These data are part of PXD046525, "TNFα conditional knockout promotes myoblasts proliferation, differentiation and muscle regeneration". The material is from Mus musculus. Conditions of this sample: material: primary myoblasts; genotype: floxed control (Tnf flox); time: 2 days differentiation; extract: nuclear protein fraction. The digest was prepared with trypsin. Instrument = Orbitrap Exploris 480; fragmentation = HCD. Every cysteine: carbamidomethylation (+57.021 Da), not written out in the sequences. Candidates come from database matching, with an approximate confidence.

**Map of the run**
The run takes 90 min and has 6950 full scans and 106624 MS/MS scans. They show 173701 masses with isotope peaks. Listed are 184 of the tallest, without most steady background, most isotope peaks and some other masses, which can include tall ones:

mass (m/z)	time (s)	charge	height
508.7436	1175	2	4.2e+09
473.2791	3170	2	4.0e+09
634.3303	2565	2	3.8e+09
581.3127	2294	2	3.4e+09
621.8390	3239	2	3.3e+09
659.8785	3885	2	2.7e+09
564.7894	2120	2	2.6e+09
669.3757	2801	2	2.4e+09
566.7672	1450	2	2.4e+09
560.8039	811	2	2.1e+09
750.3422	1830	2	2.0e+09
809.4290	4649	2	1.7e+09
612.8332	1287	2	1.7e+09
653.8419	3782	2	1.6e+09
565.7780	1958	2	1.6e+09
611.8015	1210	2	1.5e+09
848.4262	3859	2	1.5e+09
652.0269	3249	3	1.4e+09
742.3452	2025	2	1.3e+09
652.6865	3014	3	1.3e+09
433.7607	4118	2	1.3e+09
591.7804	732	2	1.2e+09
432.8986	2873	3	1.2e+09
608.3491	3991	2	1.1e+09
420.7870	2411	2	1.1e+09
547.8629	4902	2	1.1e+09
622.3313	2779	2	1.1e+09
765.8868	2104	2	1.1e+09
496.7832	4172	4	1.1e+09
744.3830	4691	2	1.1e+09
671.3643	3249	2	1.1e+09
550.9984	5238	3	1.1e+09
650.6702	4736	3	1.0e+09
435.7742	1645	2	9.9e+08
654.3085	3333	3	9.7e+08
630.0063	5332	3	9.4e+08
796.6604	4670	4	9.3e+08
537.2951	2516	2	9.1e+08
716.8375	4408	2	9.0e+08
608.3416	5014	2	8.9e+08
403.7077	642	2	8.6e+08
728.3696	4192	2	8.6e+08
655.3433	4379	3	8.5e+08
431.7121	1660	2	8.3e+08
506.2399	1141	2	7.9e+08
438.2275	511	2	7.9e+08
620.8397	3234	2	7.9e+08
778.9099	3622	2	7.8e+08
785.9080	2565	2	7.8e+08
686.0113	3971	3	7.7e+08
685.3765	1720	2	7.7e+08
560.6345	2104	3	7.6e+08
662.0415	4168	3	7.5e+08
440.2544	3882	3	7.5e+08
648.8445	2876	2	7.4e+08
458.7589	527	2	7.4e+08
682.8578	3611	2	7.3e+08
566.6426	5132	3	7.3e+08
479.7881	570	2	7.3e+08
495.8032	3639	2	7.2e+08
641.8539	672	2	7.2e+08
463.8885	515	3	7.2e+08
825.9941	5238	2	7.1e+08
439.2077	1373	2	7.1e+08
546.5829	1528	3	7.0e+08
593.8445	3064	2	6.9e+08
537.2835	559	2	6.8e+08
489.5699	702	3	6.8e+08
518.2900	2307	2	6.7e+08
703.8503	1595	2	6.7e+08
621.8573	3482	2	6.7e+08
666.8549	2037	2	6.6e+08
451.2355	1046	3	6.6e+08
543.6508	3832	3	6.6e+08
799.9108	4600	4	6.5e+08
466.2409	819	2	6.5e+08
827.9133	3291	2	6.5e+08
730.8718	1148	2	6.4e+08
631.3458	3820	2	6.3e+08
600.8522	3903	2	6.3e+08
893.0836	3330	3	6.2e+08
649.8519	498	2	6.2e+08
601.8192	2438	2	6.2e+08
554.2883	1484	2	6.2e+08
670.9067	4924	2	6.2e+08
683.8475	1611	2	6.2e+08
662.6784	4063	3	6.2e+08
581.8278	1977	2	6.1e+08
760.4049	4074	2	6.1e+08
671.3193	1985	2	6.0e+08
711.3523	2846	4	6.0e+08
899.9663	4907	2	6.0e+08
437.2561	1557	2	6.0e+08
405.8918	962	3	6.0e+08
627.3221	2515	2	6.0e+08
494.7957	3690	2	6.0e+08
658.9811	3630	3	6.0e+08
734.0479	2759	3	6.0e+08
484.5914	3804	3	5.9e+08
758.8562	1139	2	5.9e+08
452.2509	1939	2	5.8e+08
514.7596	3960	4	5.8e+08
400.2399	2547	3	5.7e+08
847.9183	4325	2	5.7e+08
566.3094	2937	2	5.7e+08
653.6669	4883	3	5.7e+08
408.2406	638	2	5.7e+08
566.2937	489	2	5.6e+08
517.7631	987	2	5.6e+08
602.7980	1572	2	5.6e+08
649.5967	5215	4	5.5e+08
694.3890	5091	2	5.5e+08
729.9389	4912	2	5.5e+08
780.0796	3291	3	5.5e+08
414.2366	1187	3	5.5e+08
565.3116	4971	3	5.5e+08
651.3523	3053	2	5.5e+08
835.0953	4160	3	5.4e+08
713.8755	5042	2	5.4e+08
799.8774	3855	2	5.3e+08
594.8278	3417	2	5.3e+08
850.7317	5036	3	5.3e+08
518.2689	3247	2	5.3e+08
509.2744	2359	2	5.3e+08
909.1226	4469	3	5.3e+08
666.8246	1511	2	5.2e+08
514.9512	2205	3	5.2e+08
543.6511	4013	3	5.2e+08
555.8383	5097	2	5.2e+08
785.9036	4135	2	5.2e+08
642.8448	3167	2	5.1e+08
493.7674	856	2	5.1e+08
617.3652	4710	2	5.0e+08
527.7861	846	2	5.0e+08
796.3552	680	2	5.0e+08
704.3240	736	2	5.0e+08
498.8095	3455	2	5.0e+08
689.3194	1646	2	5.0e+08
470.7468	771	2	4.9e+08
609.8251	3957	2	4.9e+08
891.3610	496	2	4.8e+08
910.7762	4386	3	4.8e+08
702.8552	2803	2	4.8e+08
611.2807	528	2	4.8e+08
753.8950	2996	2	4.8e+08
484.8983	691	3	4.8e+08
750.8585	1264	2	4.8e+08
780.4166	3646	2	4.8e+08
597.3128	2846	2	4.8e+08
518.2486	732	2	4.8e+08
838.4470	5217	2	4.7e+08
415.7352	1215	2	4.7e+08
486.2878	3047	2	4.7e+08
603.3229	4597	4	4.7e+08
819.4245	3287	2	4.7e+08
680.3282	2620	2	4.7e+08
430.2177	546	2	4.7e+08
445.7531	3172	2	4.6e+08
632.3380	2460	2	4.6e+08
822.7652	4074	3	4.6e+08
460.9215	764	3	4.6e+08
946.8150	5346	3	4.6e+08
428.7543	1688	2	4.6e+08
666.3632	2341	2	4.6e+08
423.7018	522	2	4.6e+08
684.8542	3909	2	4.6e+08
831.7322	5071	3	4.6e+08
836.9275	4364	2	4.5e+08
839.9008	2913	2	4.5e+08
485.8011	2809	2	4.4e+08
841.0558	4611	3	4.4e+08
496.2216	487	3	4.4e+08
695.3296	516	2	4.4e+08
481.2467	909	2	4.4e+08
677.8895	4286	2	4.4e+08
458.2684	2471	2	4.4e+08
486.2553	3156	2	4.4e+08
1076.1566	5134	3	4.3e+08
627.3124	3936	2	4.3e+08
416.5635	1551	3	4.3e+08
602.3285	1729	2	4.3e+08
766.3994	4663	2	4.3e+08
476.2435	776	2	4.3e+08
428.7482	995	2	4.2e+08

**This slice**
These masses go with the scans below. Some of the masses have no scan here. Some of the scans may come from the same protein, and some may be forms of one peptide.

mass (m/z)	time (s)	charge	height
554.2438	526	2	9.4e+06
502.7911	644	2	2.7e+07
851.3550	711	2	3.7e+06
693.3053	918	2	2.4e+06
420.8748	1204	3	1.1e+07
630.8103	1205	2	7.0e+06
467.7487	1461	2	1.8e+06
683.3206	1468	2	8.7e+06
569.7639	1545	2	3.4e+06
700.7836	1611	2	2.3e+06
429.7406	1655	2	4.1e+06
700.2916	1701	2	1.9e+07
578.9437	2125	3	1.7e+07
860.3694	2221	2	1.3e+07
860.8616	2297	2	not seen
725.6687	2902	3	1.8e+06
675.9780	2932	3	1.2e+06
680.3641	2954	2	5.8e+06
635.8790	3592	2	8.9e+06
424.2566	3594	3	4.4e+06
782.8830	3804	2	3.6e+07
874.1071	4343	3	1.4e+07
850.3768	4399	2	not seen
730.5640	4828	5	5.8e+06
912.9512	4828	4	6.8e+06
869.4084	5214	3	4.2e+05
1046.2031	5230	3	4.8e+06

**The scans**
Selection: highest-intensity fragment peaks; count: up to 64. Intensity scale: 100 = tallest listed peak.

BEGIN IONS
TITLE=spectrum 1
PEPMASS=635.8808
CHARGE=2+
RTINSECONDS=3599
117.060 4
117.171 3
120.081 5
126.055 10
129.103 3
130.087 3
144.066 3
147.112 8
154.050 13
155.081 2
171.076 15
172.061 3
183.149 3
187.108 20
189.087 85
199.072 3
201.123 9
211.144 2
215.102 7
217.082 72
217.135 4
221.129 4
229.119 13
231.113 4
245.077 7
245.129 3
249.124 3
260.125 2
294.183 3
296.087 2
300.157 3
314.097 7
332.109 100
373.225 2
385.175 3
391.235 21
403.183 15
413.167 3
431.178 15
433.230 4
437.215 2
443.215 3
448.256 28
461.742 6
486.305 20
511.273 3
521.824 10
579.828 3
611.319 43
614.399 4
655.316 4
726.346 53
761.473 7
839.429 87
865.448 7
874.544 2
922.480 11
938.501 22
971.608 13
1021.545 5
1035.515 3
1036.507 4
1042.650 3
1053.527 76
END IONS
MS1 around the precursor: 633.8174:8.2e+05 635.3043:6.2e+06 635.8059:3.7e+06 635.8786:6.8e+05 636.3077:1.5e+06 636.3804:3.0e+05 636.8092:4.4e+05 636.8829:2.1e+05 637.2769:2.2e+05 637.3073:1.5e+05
Marked peaks: 120.081: imm. F, 201.123: a2, 229.119: b2, 300.157: b3, 486.305: y8^2+, 521.824: y9^2+, 614.399: y5, 761.473: y6, 874.544: y7, 971.608: y8, 1042.650: y9
Proposed peptides: {"DIAPLFTKPLR": 0.90}
From: Titin (Ttn, A2ASS6)
Probable second peptide in the scan: SEDVLDYGPFK [z=2] - 147.112: y1, 217.082: b2, 294.183: y2, 332.109: b3, 391.235: y3, 431.178: b4, 448.256: y4, 611.319: y5, 726.346: y6, 839.429: y7, 938.501: y8, 1053.527: y9

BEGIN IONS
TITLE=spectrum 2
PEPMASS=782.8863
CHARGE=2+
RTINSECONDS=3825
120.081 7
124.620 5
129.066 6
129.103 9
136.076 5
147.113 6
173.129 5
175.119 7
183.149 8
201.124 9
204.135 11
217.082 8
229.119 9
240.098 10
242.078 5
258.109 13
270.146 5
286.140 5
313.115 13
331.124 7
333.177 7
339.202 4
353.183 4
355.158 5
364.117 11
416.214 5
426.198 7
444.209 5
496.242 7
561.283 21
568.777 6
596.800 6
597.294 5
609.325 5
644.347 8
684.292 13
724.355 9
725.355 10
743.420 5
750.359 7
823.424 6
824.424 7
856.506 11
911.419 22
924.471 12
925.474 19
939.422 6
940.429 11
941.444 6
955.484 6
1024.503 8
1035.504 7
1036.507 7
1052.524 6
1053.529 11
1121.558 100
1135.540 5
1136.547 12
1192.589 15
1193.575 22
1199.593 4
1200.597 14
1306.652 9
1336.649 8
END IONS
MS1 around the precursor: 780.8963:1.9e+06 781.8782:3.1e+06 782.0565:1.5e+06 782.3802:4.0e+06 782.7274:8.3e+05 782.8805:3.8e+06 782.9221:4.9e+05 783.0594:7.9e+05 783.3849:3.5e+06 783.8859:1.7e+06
Marked peaks: 136.076: imm. Y, 175.119: y1, 201.124: a2, 229.119: b2, 286.140: b3, 331.124: int. N[Deamidated]GSA, 339.202: int. PIQ, 355.158: b4-H2O, 416.214: a5, 426.198: b5-H2O, 444.209: b5, 561.283: y8^2+, 596.800: y9^2+, 684.292: y4, 911.419: y6, 1024.503: y7, 1121.558: y8, 1192.589: y9, 1336.649: y11
Proposed peptides: {"LN[Deamidated]GSAPIQVCWYR": 0.98}
From: Titin (Ttn, A2ASS6)

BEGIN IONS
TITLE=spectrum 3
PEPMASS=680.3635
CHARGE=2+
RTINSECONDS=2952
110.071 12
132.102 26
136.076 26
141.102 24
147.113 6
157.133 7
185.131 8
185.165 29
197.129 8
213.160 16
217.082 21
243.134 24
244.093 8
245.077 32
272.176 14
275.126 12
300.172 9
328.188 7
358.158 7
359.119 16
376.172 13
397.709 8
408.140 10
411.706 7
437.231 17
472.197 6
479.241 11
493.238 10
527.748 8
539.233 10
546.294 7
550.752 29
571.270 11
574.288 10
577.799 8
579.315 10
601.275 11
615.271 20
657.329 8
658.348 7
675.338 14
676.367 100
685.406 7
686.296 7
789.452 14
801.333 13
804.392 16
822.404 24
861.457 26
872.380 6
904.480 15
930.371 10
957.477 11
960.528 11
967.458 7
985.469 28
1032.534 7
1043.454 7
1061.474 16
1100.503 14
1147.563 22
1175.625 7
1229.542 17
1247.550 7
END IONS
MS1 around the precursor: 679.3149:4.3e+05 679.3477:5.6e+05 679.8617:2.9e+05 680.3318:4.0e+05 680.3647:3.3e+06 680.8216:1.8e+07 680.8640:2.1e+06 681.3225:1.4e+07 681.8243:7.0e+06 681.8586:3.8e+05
Marked peaks: 147.113: y1, 185.165: a2, 213.160: b2, 328.188: b3, 359.119: int. DQD, 571.270: b5, 574.288: y10^2+, 579.315: y5, 676.367: y6, 789.452: y7, 904.480: y8, 1032.534: y9, 1147.563: y10
Proposed peptides: {"VLDQDIPPSFTK": 0.99}
From: Titin (Ttn, A2ASS6)

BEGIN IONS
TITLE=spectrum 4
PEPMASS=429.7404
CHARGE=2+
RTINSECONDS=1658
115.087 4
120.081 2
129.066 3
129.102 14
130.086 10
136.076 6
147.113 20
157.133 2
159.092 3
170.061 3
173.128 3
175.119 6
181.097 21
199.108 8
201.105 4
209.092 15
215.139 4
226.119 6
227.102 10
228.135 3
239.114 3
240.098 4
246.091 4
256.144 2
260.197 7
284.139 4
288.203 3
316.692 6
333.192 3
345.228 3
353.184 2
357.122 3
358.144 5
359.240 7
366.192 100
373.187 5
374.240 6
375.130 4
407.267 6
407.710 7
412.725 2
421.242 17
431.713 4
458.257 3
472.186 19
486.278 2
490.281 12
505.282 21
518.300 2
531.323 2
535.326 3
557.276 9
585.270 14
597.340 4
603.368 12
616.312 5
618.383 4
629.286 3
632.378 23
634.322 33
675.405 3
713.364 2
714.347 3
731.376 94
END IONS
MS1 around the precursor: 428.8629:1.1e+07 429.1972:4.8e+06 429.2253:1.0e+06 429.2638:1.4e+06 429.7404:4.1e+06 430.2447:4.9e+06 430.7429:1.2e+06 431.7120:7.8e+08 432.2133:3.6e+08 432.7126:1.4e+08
Marked peaks: 120.081: imm. F, 129.102: y1-H2O, 130.086: y1-NH3, 147.113: y1, 199.108: a2, 209.092: b2-H2O, 227.102: b2, 260.197: y2, 316.692: y5^2+, 407.267: y3, 518.300: y4-NH3, 535.326: y4, 632.378: y5
Proposed peptides: {"EPPQFIK": 0.98}
From: Titin (Ttn, A2ASS6)

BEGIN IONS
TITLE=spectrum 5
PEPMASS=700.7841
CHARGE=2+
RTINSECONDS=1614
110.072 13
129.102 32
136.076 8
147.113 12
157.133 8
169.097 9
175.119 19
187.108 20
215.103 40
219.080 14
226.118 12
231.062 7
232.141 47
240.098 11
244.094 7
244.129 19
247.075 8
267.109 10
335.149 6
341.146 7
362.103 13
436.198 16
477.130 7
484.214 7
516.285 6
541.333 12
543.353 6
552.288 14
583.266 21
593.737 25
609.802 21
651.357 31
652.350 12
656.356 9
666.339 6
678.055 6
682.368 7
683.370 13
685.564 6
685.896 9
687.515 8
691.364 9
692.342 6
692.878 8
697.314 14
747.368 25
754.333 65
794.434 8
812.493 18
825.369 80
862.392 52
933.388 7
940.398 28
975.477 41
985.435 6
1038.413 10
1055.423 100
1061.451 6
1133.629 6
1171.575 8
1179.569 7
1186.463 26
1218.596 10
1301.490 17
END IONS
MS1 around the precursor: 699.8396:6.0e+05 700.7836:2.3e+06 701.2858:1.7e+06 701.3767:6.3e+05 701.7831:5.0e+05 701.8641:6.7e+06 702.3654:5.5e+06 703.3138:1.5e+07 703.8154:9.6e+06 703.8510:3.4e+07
Marked peaks: 175.119: y1, 187.108: a2, 215.103: b2, 219.080: int. DM-CO, 231.062: int. N[Deamidated]D, 244.094: int. DAG, 247.075: int. DM, 335.149: y2, 362.103: int. DMN[Deamidated], 436.198: y3, 477.130: int. DMN[Deamidated]D, 583.266: y4, 593.737: y10^2+, 697.314: y5, 754.333: y6, 825.369: y7, 940.398: y8, 1055.423: y9, 1186.463: y10, 1301.490: y11
Proposed peptides: {"VDMN[Deamidated]DAGNFTCR": 0.99}
From: Titin (Ttn, A2ASS6)

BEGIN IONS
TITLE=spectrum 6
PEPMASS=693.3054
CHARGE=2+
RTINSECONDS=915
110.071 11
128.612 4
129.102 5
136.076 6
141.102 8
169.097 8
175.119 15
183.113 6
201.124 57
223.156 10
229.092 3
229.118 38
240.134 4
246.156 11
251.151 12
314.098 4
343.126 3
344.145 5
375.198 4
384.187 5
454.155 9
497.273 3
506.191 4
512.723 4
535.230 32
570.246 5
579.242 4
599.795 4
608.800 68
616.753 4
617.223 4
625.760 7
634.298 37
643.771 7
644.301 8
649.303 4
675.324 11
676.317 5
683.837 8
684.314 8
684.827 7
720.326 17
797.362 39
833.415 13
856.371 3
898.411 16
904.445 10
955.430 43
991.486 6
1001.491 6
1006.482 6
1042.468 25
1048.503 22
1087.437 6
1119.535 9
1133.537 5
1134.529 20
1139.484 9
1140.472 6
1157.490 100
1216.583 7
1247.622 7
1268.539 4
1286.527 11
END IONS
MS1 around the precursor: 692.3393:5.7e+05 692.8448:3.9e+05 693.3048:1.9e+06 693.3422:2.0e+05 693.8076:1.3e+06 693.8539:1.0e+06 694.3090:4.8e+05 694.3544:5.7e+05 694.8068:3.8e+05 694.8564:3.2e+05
Marked peaks: 136.076: imm. Y, 175.119: y1, 201.124: a2, 229.118: b2, 246.156: y2, 344.145: b3, 375.198: y3, 535.230: y4, 570.246: y10-H2O^2+, 634.298: y5, 643.771: y11^2+, 797.362: y6, 898.411: y7, 955.430: y8, 1042.468: y9, 1139.484: y10-H2O, 1157.490: y10, 1286.527: y11
Proposed peptides: {"VEN[Deamidated]SGTYVCEAR": 0.99}
From: Titin (Ttn, A2ASS6)

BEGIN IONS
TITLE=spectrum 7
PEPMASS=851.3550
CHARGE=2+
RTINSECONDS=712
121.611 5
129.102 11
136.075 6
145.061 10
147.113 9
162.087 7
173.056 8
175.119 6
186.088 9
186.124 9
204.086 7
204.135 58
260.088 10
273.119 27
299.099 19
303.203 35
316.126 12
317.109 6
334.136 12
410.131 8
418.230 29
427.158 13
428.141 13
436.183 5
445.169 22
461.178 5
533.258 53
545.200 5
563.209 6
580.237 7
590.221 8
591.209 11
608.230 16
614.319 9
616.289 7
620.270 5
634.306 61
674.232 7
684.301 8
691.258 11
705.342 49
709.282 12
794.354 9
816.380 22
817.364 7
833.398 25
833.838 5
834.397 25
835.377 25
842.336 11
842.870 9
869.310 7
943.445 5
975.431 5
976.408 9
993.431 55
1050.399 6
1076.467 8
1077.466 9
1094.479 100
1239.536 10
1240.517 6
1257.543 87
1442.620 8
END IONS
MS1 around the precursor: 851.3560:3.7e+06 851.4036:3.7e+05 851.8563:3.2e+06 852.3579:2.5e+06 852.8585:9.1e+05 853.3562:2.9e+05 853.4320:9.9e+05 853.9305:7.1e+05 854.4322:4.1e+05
Marked peaks: 129.102: y1-H2O, 136.075: imm. Y, 145.061: a2, 147.113: y1, 173.056: b2, 186.088: int. GQ, 186.124: y2-H2O, 204.135: y2, 260.088: b3, 273.119: int. SGQ, 299.099: b4-H2O, 303.203: y3, 317.109: b4, 418.230: y4, 427.158: b5-H2O, 428.141: b5-NH3, 436.183: int. SGQY, 445.169: b5, 461.178: int. TCQA, 533.258: y5, 580.237: a6, 590.221: b6-H2O, 591.209: b6-NH3, 608.230: b6, 616.289: y6-H2O, 620.270: y11-H2O^2+, 634.306: y6, 684.301: y12-H2O^2+, 705.342: y7, 709.282: b7, 816.380: y8-NH3, 833.398: y8, 834.397: y8 iso1, 869.310: b8, 976.408: y9-NH3, 993.431: y9, 1050.399: b10-H2O, 1076.467: y10-H2O, 1077.466: y10-H2O iso1, 1094.479: y10, 1239.536: y11-H2O, 1240.517: y11-NH3, 1257.543: y11, 1442.620: y13
Proposed peptides: {"GDSGQYTCQATN[Deamidated]DVGK": 0.99}
From: Titin (Ttn, A2ASS6)

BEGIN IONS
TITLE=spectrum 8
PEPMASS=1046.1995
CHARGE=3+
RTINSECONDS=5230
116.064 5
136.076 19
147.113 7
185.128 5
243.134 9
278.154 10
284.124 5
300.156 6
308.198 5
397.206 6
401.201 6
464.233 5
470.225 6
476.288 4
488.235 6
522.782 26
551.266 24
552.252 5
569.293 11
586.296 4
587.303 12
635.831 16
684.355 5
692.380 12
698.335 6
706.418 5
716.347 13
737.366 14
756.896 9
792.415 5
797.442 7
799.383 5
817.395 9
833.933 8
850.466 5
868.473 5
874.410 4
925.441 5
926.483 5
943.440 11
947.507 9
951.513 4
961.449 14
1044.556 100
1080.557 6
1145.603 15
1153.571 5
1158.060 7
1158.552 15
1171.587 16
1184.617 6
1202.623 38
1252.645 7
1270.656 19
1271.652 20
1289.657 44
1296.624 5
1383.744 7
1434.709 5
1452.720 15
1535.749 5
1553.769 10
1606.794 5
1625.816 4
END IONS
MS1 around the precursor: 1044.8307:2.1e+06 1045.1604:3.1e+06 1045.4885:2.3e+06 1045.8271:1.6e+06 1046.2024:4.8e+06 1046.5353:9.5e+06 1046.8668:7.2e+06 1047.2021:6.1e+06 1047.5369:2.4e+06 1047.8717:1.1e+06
Marked peaks: 136.076: imm. Y, 147.113: y1, 185.128: b2, 243.134: int. LE, 278.154: y2, 300.156: b3, 308.198: int. PPI, 401.201: b4, 464.233: y3, 470.225: b5-H2O, 488.235: b5, 522.782: y9^2+, 551.266: y4, 569.293: b6-H2O, 587.303: b6, 698.335: b7-H2O, 716.347: b7, 737.366: y6, 799.383: b8-H2O, 817.395: b8, 874.410: b9, 943.440: b10-H2O, 947.507: y8, 961.449: b10, 1044.556: y9, 1145.603: y10, 1153.571: b12-H2O, 1171.587: b12, 1184.617: y11-H2O, 1202.623: y11, 1252.645: b13-H2O, 1270.656: b13, 1271.652: y12-H2O, 1289.657: y12, 1383.744: b14, 1434.709: y13-H2O, 1452.720: y13, 1535.749: y14-H2O, 1553.769: y14, 1606.794: y15-H2O
Proposed peptides: {"LADTSVETGSPIVLEATYSGTPPISVSWMK": 0.99}
From: Titin (Ttn, A2ASS6)

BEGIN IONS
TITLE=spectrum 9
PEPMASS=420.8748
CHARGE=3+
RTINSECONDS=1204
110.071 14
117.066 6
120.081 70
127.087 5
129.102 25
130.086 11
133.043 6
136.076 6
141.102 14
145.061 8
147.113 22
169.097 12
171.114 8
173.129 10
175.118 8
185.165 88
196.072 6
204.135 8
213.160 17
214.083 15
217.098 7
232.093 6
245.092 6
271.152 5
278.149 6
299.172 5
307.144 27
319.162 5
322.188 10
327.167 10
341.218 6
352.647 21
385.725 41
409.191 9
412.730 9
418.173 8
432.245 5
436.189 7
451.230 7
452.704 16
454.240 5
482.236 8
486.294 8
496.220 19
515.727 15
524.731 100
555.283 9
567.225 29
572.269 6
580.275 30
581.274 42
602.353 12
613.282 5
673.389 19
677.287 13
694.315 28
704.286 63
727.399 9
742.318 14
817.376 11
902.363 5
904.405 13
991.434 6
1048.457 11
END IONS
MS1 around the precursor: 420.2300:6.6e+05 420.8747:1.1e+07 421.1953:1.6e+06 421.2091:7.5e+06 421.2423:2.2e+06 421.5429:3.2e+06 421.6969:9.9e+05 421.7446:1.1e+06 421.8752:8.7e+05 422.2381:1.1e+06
Marked peaks: 110.071: imm. H, 117.066: int. GS-CO, 129.102: y1-H2O, 130.086: y1-NH3, 133.043: imm. C(cam), 145.061: int. GS, 147.113: y1, 171.114: int. LG, 185.165: a2, 213.160: b2, 214.083: int. GSS-H2O, 232.093: int. GSS, 307.144: y2, 352.647: y5^2+, 409.191: y6^2+, 418.173: y3-H2O, 436.189: y3, 452.704: y7^2+, 496.220: y8^2+, 515.727: y9-H2O^2+, 524.731: y9^2+, 567.225: y4, 572.269: y10-H2O^2+, 581.274: y10^2+, 704.286: y5, 817.376: y6, 904.405: y7, 991.434: y8, 1048.457: y9
Proposed peptides: {"VLGSSIHMECK": 0.99}
From: Titin (Ttn, A2ASS6)

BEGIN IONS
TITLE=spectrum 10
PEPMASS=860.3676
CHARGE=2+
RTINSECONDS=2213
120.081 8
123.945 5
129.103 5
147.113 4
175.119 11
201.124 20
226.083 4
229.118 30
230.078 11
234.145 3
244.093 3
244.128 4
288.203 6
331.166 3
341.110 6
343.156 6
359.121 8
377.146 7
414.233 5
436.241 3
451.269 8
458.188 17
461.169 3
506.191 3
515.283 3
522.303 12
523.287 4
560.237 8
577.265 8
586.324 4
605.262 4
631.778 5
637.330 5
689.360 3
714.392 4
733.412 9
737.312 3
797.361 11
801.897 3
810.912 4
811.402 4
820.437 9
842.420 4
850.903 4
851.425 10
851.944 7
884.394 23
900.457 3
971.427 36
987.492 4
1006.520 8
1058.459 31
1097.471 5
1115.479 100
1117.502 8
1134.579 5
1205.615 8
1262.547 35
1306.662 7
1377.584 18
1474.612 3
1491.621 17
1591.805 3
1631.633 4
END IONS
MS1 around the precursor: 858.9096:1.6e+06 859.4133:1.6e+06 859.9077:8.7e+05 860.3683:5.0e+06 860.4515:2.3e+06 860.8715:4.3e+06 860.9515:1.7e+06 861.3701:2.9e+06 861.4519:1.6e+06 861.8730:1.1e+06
Marked peaks: 120.081: imm. F, 175.119: y1, 201.124: a2, 226.083: int. EN-H2O, 229.118: b2, 230.078: int. ND, 244.093: int. EN, 288.203: y2, 341.110: int. END-H2O, 359.121: int. END, 377.146: int. NDF, 451.269: y3, 458.188: b4, 506.191: int. ENDF, 522.303: y4, 577.265: a5, 605.262: b5, 631.778: y11^2+, 637.330: y5, 737.312: y13-H2O^2+, 797.361: y6, 884.394: y7, 971.427: y8, 1058.459: y9, 1097.471: y10-H2O, 1115.479: y10, 1262.547: y11, 1377.584: y12, 1491.621: y13
Proposed peptides: {"VENDFGSSSCDAYLR": 0.99}
From: Titin (Ttn, A2ASS6)
Probable second peptide in the scan: KDVATAQWSPLSTTSK [z=2] - 147.113: y1, 234.145: y2, 244.128: b2, 414.233: b4, 436.241: y4, 515.283: b5, 586.324: b6, 733.412: y7, 820.437: y8, 900.457: b8, 987.492: b9, 1006.520: y9, 1134.579: y10, 1205.615: y11, 1306.662: y12, 1591.805: y15

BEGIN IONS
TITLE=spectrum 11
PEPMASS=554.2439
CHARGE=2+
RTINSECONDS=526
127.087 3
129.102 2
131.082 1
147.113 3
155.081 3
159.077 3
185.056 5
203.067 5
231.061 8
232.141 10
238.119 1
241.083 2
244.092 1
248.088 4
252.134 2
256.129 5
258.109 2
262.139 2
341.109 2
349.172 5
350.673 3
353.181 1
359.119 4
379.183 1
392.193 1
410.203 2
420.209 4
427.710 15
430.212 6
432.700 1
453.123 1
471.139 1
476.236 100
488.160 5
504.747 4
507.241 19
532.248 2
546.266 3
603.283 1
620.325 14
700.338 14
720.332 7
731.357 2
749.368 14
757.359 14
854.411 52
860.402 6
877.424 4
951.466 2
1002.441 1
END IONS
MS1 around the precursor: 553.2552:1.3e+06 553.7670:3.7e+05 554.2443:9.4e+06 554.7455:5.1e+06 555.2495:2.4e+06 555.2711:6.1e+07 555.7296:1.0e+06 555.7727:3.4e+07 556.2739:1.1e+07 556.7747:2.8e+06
Marked peaks: 129.102: y1-H2O, 147.113: y1, 203.067: a2, 231.061: b2, 262.139: y2, 341.109: b3-H2O, 349.172: y3, 359.119: b3, 420.209: y4, 430.212: y8-H2O^2+, 471.139: b4-NH3, 488.160: b4, 507.241: y5, 620.325: y6, 731.357: y7-H2O, 749.368: y7, 860.402: y8-NH3, 877.424: y8
Proposed peptides: {"DDQEISASDK": 0.99}
From: Titin (Ttn, A2ASS6)

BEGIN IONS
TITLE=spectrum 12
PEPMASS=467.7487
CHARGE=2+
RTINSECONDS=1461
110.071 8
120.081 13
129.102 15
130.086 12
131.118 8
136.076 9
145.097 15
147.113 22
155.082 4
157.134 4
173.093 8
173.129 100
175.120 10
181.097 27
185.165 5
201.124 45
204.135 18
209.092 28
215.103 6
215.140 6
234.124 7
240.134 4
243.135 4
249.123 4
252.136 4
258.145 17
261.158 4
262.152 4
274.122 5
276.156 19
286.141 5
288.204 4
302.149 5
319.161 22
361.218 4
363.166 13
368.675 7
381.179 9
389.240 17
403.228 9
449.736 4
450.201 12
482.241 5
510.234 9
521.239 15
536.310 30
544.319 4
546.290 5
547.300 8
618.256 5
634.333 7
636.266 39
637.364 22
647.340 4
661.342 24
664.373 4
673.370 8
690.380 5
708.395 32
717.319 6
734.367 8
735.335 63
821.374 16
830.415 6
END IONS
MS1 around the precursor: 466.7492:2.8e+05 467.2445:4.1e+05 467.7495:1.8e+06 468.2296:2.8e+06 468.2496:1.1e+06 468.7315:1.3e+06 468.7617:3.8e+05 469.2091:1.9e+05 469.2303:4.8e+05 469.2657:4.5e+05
Marked peaks: 120.081: imm. F, 129.102: y1-H2O, 130.086: y1-NH3, 147.113: y1, 209.092: b2-H2O, 258.145: y2-H2O, 276.156: y2, 381.179: b4-H2O, 389.240: y3, 403.228: y7^2+, 536.310: y4, 690.380: y6-H2O, 708.395: y6
Proposed peptides: {"EPATFIEK": 0.99}
From: Titin (Ttn, A2ASS6)
Probable second peptide in the scan: LCNWVSR [z=2] - 175.120: y1, 262.152: y2, 274.122: b2, 361.218: y3, 547.300: y4, 661.342: y5, 821.374: y6

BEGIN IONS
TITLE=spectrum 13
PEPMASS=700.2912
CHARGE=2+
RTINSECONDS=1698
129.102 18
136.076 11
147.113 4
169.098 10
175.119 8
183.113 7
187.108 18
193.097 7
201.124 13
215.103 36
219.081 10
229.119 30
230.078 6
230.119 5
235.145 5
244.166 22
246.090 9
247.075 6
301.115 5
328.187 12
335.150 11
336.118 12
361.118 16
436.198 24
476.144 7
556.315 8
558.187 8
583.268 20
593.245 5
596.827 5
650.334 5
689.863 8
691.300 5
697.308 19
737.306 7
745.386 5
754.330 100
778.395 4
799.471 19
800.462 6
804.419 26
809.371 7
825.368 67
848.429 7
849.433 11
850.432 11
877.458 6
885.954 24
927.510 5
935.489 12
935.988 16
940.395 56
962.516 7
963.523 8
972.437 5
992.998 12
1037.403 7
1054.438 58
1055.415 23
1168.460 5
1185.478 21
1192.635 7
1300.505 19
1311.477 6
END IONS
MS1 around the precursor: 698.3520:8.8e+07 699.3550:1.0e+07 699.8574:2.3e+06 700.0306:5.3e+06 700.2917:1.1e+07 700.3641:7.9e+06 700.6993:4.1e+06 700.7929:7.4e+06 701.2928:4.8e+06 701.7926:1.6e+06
Compared with scan 5, this peptide measures about 0.99 Da lighter. Shared peaks include scan 5's y1, y2, y3, y4, y5, y6, y7 and y8. Moved by the same mass, divided by the ion's charge: that scan's y9 to 1054.438, y10 to 1185.478, y10^2+ to 593.245, y11 to 1300.505.
Marked peaks: 175.119: y1, 187.108: a2, 215.103: b2, 219.081: int. DM-CO, 230.078: int. ND, 246.090: int. MN, 247.075: int. DM, 301.115: int. NDA, 335.150: y2, 361.118: int. DMN, 436.198: y3, 476.144: int. DMND, 558.187: b5-NH3, 583.268: y4, 593.245: y10^2+, 697.308: y5, 737.306: y6-NH3, 754.330: y6, 825.368: y7, 940.395: y8, 1037.403: y9-NH3, 1054.438: y9, 1168.460: y10-NH3, 1185.478: y10, 1300.505: y11
Proposed peptides: {"VDMNDAGNFTCR": 0.99}
From: Titin (Ttn, A2ASS6)

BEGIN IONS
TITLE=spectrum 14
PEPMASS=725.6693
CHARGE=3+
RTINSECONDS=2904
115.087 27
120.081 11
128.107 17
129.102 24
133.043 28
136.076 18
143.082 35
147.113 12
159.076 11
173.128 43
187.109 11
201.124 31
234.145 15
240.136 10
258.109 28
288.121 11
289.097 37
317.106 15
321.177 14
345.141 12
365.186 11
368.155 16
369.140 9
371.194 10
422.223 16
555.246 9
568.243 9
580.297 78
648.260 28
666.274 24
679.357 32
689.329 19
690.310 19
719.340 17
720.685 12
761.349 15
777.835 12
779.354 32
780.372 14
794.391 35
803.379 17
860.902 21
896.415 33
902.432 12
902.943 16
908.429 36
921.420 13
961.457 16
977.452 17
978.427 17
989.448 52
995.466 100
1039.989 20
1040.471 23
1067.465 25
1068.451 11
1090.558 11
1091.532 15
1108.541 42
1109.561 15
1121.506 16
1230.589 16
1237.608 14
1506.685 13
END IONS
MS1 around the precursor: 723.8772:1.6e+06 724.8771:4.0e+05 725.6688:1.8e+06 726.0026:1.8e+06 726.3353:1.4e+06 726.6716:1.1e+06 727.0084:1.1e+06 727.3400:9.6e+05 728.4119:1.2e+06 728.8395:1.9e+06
Marked peaks: 115.087: a2, 129.102: y1-H2O, 133.043: imm. C(cam), 136.076: imm. Y, 143.082: b2, 147.113: y1, 159.076: int. GT, 173.128: int. LS-CO, 201.124: int. LS, 234.145: y2, 258.109: b3, 289.097: int. CQ, 321.177: y3, 345.141: b4, 422.223: y4, 580.297: y6, 648.260: b7-H2O, 666.274: b7, 679.357: y7, 690.310: y13-NH3^2+, 761.349: b8-H2O, 779.354: b8, 794.391: y8, 908.429: y9, 977.452: y10-H2O, 995.466: y10, 1091.532: y11-NH3, 1108.541: y11
Proposed peptides: {"AADSGTYICQLSNDVGTTSSK": 0.99}
From: Titin (Ttn, A2ASS6)

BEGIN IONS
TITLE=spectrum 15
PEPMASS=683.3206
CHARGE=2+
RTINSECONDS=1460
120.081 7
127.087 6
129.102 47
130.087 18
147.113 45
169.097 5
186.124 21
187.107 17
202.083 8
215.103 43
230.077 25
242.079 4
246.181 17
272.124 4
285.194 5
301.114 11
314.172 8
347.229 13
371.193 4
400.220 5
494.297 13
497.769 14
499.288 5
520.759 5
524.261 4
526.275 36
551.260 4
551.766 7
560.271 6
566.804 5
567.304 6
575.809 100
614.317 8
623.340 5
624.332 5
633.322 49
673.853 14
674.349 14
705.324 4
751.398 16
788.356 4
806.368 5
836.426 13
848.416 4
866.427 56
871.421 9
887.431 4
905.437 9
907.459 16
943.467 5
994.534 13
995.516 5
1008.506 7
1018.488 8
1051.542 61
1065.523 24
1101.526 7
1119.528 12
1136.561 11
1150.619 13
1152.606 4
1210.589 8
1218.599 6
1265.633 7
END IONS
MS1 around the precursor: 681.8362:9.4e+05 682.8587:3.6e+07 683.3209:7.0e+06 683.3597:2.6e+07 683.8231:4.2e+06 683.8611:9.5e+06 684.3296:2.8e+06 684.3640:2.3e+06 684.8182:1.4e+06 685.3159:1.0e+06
Marked peaks: 129.102: y1-H2O, 130.087: y1-NH3, 147.113: y1, 202.083: a2, 230.077: b2, 301.114: b3, 524.261: y10-H2O^2+, 560.271: y11-NH3^2+, 836.426: y7, 907.459: y8, 1008.506: y9, 1065.523: y10, 1119.528: y11-NH3, 1136.561: y11
Proposed peptides: {"NDAGTASCSIELK": 0.99}
From: Titin (Ttn, A2ASS6)

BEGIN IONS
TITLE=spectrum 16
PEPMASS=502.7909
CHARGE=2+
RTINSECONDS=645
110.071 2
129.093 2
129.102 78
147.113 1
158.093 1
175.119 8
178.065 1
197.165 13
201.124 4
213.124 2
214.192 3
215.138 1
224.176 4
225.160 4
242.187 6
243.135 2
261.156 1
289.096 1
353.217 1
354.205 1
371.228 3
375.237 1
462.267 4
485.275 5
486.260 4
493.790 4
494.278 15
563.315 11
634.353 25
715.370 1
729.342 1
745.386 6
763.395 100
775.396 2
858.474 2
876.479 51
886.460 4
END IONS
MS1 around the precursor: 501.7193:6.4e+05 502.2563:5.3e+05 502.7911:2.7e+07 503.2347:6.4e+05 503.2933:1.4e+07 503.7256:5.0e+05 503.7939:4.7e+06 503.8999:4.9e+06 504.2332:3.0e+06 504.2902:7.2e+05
Marked peaks: 158.093: y1-NH3, 175.119: y1, 201.124: int. SL, 213.124: b4-NH3^2+, 214.192: a2, 215.138: int. IE-CO, 224.176: b2-H2O, 225.160: b2-NH3, 242.187: b2, 243.135: int. IE, 353.217: b3-H2O, 354.205: b3-NH3, 371.228: b3, 375.237: y3, 462.267: y4, 493.790: p-H2O^2+, 494.278: p-NH3^2+, 563.315: y5, 634.353: y6, 745.386: y7-H2O, 763.395: y7, 858.474: y8-H2O, 876.479: y8
Proposed peptides: {"KIEATSSLR": 0.99}
From: Titin (Ttn, A2ASS6)

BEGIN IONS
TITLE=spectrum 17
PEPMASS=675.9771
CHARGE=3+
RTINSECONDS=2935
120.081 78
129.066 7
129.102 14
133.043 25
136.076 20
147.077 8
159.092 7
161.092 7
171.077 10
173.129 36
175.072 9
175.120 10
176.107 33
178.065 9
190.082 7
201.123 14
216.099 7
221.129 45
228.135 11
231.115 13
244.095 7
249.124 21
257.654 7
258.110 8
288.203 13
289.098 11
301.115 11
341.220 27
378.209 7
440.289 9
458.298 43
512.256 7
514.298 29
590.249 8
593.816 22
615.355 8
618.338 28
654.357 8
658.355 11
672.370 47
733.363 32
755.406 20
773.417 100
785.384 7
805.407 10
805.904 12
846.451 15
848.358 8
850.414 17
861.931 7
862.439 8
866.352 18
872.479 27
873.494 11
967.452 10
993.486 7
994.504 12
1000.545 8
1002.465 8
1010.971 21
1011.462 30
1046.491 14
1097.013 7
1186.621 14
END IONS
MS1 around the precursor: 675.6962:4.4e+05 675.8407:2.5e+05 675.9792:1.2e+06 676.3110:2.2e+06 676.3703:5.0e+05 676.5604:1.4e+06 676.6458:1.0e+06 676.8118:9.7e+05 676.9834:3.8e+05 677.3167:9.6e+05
Marked peaks: 120.081: imm. F, 133.043: imm. C(cam), 175.120: y1, 257.654: y4^2+, 288.203: y2, 301.115: b3, 378.209: y7-H2O^2+, 514.298: y4, 590.249: b6, 615.355: y5, 654.357: y6-H2O, 672.370: y6, 755.406: y7-H2O, 773.417: y7, 866.352: b8, 872.479: y8, 1000.545: y9
Proposed peptides: {"N[Deamidated]GQSTTFECQVTGTPEIR": 0.98}
From: Titin (Ttn, A2ASS6)

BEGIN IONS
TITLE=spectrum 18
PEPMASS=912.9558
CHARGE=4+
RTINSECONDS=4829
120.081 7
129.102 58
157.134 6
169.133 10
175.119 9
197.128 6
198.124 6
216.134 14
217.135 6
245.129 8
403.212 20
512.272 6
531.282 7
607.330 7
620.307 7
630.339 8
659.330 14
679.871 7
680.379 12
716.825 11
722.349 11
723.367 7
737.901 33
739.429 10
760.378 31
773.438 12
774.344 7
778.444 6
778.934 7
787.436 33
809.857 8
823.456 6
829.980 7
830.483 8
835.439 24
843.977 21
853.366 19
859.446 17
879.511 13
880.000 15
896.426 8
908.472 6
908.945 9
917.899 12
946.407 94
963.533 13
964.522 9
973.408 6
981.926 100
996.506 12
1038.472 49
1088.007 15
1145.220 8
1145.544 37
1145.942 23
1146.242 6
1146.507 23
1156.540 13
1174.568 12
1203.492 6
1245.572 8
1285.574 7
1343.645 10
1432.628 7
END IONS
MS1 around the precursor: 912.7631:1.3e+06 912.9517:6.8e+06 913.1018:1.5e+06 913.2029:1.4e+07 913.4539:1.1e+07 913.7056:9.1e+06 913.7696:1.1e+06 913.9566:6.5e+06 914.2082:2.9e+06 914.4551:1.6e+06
Marked peaks: 120.081: imm. F, 169.133: int. PV-CO, 175.119: y1, 197.128: int. PV, 198.124: b2-H2O, 216.134: b2, 217.135: int. PF-CO, 245.129: int. PF, 403.212: y3, 512.272: int. PVSID, 607.330: b5, 620.307: int. PFFDI, 659.330: y6, 680.379: b12^2+, 716.825: y12^2+, 722.349: b6, 737.901: b13^2+, 760.378: y7, 774.344: y13^2+, 778.444: b14-H2O^2+, 778.934: b14-NH3^2+, 787.436: b14^2+, 809.857: y14^2+, 835.439: b7, 843.977: b15^2+, 853.366: y15^2+, 859.446: y8, 879.511: b16^2+, 917.899: y16^2+, 946.407: y17^2+, 963.533: b8, 973.408: y18-NH3^2+, 981.926: y18^2+, 996.506: y9, 1038.472: y19^2+, 1088.007: y20^2+, 1145.220: y31^3+, 1156.540: y10, 1245.572: y23^2+, 1285.574: y11, 1343.645: y25^2+, 1432.628: y12
Proposed peptides: {"KSPFFDIKPVSIDVIAGESADFECHVTGAQPMR": 0.99}
From: Titin (Ttn, A2ASS6)

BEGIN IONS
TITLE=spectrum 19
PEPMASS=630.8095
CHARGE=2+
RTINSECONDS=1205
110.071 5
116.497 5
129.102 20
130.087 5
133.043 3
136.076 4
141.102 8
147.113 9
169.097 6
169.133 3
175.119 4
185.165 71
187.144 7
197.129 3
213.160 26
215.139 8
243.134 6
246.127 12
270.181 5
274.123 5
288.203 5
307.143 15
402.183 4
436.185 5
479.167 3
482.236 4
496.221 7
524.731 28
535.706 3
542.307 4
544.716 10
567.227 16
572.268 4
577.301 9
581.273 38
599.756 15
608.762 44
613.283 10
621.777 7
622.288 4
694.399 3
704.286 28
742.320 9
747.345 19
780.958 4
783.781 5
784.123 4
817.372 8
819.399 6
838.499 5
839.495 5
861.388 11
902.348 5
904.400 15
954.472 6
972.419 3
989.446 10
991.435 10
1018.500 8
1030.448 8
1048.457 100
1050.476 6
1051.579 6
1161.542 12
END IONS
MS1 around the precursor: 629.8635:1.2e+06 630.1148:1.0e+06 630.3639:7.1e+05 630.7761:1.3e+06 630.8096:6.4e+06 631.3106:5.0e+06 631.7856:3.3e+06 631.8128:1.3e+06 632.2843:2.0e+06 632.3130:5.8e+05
Same neutral mass as scan 9, at another charge and at about the same time. Recurring here: scan 9's y5, y6, y7, y8, y8^2+, y9, y9^2+ and y10^2+.
Marked peaks: 110.071: imm. H, 129.102: y1-H2O, 130.087: y1-NH3, 133.043: imm. C(cam), 147.113: y1, 185.165: a2, 213.160: b2, 270.181: b3, 307.143: y2, 436.185: y3, 496.221: y8^2+, 524.731: y9^2+, 567.227: y4, 572.268: y10-H2O^2+, 581.273: y10^2+, 704.286: y5, 817.372: y6, 904.400: y7, 954.472: b9, 991.435: y8, 1030.448: y9-H2O, 1048.457: y9, 1161.542: y10
Proposed peptides: {"VLGSSIHMECK": 0.99}
From: Titin (Ttn, A2ASS6)
Probable second peptide in the scan: CLQNPCSDIR [z=2] - 175.119: y1, 274.123: b2, 288.203: y2, 402.183: b3, 747.345: y6, 861.388: y7, 989.446: y8

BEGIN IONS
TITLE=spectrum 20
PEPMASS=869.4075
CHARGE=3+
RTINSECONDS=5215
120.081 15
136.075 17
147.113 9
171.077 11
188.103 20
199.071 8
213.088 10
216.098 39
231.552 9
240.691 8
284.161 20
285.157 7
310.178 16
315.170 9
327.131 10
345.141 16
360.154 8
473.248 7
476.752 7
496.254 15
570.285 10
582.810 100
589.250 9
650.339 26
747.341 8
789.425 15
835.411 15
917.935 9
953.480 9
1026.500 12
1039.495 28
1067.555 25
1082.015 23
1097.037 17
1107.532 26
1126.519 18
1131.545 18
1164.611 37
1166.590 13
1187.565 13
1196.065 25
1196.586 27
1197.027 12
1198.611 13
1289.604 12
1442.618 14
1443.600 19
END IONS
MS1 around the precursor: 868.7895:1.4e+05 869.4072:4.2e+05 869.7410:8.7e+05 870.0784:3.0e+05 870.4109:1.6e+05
Marked peaks: 120.081: imm. F, 136.075: imm. Y, 147.113: y1, 188.103: a2, 199.071: b2-NH3, 216.098: b2, 310.178: y2, 327.131: b3-H2O, 345.141: b3, 476.752: y7-H2O^2+, 496.254: y3, 582.810: y9^2+, 953.480: y7-NH3, 1067.555: y8, 1082.015: y18^2+, 1131.545: y19^2+, 1164.611: y9, 1187.565: y20-NH3^2+, 1196.065: y20^2+, 1442.618: b13
Proposed peptides: {"NTEVSLECELSGTPPFEVVWYK + a sodium ion in place of a proton (+21.982 Da) (site open)": 0.40}
From: Titin (Ttn, A2ASS6), if the peptide is right

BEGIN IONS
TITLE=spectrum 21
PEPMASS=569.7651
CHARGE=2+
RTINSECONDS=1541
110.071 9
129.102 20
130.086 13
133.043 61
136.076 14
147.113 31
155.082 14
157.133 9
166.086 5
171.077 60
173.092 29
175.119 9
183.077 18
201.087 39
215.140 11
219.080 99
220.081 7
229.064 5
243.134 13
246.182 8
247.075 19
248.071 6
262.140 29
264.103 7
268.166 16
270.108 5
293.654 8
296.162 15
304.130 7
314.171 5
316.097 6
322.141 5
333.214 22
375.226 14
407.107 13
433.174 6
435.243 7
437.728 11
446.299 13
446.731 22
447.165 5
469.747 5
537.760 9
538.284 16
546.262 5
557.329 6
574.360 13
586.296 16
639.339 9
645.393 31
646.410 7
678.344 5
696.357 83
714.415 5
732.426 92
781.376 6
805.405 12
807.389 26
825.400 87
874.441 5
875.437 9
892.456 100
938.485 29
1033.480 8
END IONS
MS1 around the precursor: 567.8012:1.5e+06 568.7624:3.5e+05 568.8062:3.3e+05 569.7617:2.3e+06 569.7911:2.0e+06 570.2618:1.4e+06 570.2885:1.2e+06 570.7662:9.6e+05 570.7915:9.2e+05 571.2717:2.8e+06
Marked peaks: 129.102: y1-H2O, 130.086: y1-NH3, 133.043: imm. C(cam), 147.113: y1, 219.080: a2, 220.081: a2 iso1, 229.064: b2-H2O, 246.182: y2, 247.075: b2, 333.214: y3, 407.107: b3, 437.728: y8-H2O^2+, 446.299: y4, 446.731: y8^2+, 447.165: int. CSAQ, 557.329: y5-NH3, 574.360: y5, 645.393: y6, 714.415: y7-H2O, 732.426: y7, 874.441: y8-H2O, 875.437: y8-NH3, 892.456: y8
Proposed peptides: {"DMCSAQLSVK": 0.99}
From: Titin (Ttn, A2ASS6)
Probable second peptide in the scan: EAIEGTYIDK [z=2] - 201.087: b2, 262.140: y2, 314.171: b3, 375.226: y3, 639.339: y5, 696.357: y6, 825.400: y7, 938.485: y8

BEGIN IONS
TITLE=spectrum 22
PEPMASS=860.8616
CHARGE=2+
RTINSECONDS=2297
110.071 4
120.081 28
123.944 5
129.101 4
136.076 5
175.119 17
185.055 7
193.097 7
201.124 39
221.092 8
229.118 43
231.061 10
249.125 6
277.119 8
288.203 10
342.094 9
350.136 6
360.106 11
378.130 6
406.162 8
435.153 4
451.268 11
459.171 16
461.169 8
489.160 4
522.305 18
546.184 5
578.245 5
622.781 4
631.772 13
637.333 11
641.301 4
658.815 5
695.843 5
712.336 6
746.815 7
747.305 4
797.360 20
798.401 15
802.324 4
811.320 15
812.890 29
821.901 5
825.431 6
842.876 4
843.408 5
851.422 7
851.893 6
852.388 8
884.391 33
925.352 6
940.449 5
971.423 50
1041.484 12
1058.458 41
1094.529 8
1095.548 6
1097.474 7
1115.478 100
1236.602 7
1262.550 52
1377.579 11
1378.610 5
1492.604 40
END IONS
Compared with scan 10, the neutral mass is about 0.99 Da heavier. Recurring here: that scan's y6, y7, y8, y9, y10, y11, y11^2+ and y12. Shifted by that mass: that scan's b4 to 459.171, y13 to 1492.604.
Marked peaks: 120.081: imm. F, 136.076: imm. Y, 175.119: y1, 201.124: a2, 229.118: b2, 231.061: int. N[Deamidated]D, 288.203: y2, 342.094: int. EN[Deamidated]D-H2O, 350.136: int. DAY, 360.106: int. EN[Deamidated]D, 378.130: int. N[Deamidated]DF, 435.153: int. N[Deamidated]DFG, 451.268: y3, 459.171: b4, 522.305: y4, 622.781: y11-H2O^2+, 631.772: y11^2+, 637.333: y5, 746.815: y13^2+, 797.360: y6, 802.324: y14-H2O^2+, 811.320: y14^2+, 884.391: y7, 971.423: y8, 1058.458: y9, 1097.474: y10-H2O, 1115.478: y10, 1262.550: y11, 1377.579: y12, 1492.604: y13
Proposed peptides: {"VEN[Deamidated]DFGSSSCDAYLR": 0.99}
From: Titin (Ttn, A2ASS6)

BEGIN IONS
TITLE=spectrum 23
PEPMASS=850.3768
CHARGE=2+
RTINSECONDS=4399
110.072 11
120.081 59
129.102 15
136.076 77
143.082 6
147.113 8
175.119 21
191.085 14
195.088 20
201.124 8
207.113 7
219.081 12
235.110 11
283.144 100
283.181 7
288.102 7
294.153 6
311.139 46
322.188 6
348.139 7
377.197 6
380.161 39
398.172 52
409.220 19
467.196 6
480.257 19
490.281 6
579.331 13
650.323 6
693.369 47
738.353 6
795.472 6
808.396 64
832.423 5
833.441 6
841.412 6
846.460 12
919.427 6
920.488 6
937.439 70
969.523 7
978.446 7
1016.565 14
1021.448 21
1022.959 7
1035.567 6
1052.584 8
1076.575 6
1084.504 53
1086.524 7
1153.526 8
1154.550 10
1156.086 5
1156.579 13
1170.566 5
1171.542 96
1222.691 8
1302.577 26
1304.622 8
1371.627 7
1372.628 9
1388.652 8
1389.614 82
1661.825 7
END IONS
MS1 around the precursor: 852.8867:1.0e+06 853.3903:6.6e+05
Marked peaks: 120.081: imm. F, 136.076: imm. Y, 175.119: y1, 191.085: int. SM-CO, 207.113: int. FS-CO, 219.081: int. SM, 235.110: int. FS, 283.144: a2, 311.139: b2, 322.188: y2, 380.161: b3-H2O, 398.172: b3, 409.220: y3, 480.257: y4, 579.331: y5, 693.369: y6, 808.396: y7, 919.427: y8-H2O, 937.439: y8, 1084.504: y9, 1153.526: y10-H2O, 1171.542: y10, 1302.577: y11, 1389.614: y12
Proposed peptides: {"YFSMSFEN[Deamidated]NVASFR": 0.95}
From: Titin (Ttn, A2ASS6)

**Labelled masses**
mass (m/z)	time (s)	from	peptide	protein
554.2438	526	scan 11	DDQEISASDK	Ttn
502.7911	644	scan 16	KIEATSSLR	Ttn
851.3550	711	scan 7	GDSGQYTCQATN[Deamidated]DVGK	Ttn
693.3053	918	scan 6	VEN[Deamidated]SGTYVCEAR	Ttn
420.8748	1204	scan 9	VLGSSIHMECK	Ttn
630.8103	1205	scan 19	VLGSSIHMECK	Ttn
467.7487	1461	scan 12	EPATFIEK	Ttn
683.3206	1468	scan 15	NDAGTASCSIELK	Ttn
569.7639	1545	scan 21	DMCSAQLSVK	Ttn
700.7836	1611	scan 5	VDMN[Deamidated]DAGNFTCR	Ttn
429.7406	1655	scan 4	EPPQFIK	Ttn
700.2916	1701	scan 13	VDMNDAGNFTCR	Ttn
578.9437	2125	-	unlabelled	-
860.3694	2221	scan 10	VENDFGSSSCDAYLR	Ttn
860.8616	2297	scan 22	VEN[Deamidated]DFGSSSCDAYLR	Ttn
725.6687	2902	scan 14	AADSGTYICQLSNDVGTTSSK	Ttn
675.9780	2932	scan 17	N[Deamidated]GQSTTFECQVTGTPEIR	Ttn
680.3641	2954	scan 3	VLDQDIPPSFTK	Ttn
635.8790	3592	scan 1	DIAPLFTKPLR	Ttn
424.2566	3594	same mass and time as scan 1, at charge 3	DIAPLFTKPLR	Ttn
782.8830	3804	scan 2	LN[Deamidated]GSAPIQVCWYR	Ttn
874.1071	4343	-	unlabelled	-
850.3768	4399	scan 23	YFSMSFEN[Deamidated]NVASFR	Ttn
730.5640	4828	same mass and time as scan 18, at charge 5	KSPFFDIKPVSIDVIAGESADFECHVTGAQPMR	Ttn
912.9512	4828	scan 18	KSPFFDIKPVSIDVIAGESADFECHVTGAQPMR	Ttn
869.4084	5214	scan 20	NTEVSLECELSGTPPFEVVWYK, carrying a sodium ion in place of a proton (+21.982 Da) at an undetermined site (only a guess)	Ttn, if the peptide is right
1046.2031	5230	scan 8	LADTSVETGSPIVLEATYSGTPPISVSWMK	Ttn

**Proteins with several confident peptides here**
- Scans 1, 2, 3, 4, 5, 6, 7, 8, 9, 10, 11, 12, 13, 14, 15, 16, 17, 18, 19, 21, 22 and 23: 19 peptides of Titin (Ttn, A2ASS6). These scans cover residues 4998-5008, 5063-5074, 5185-5192, 5379-5387, 5599-5608, 5720-5740, 5747-5753, 5763-5780, 5814-5838, 6074-6087, 6103-6129, 6137-6147, 7086-7098, 7157-7189, 7224-7249 and 7821-7850 of its 35213 residues. Scan 20 may belong here too.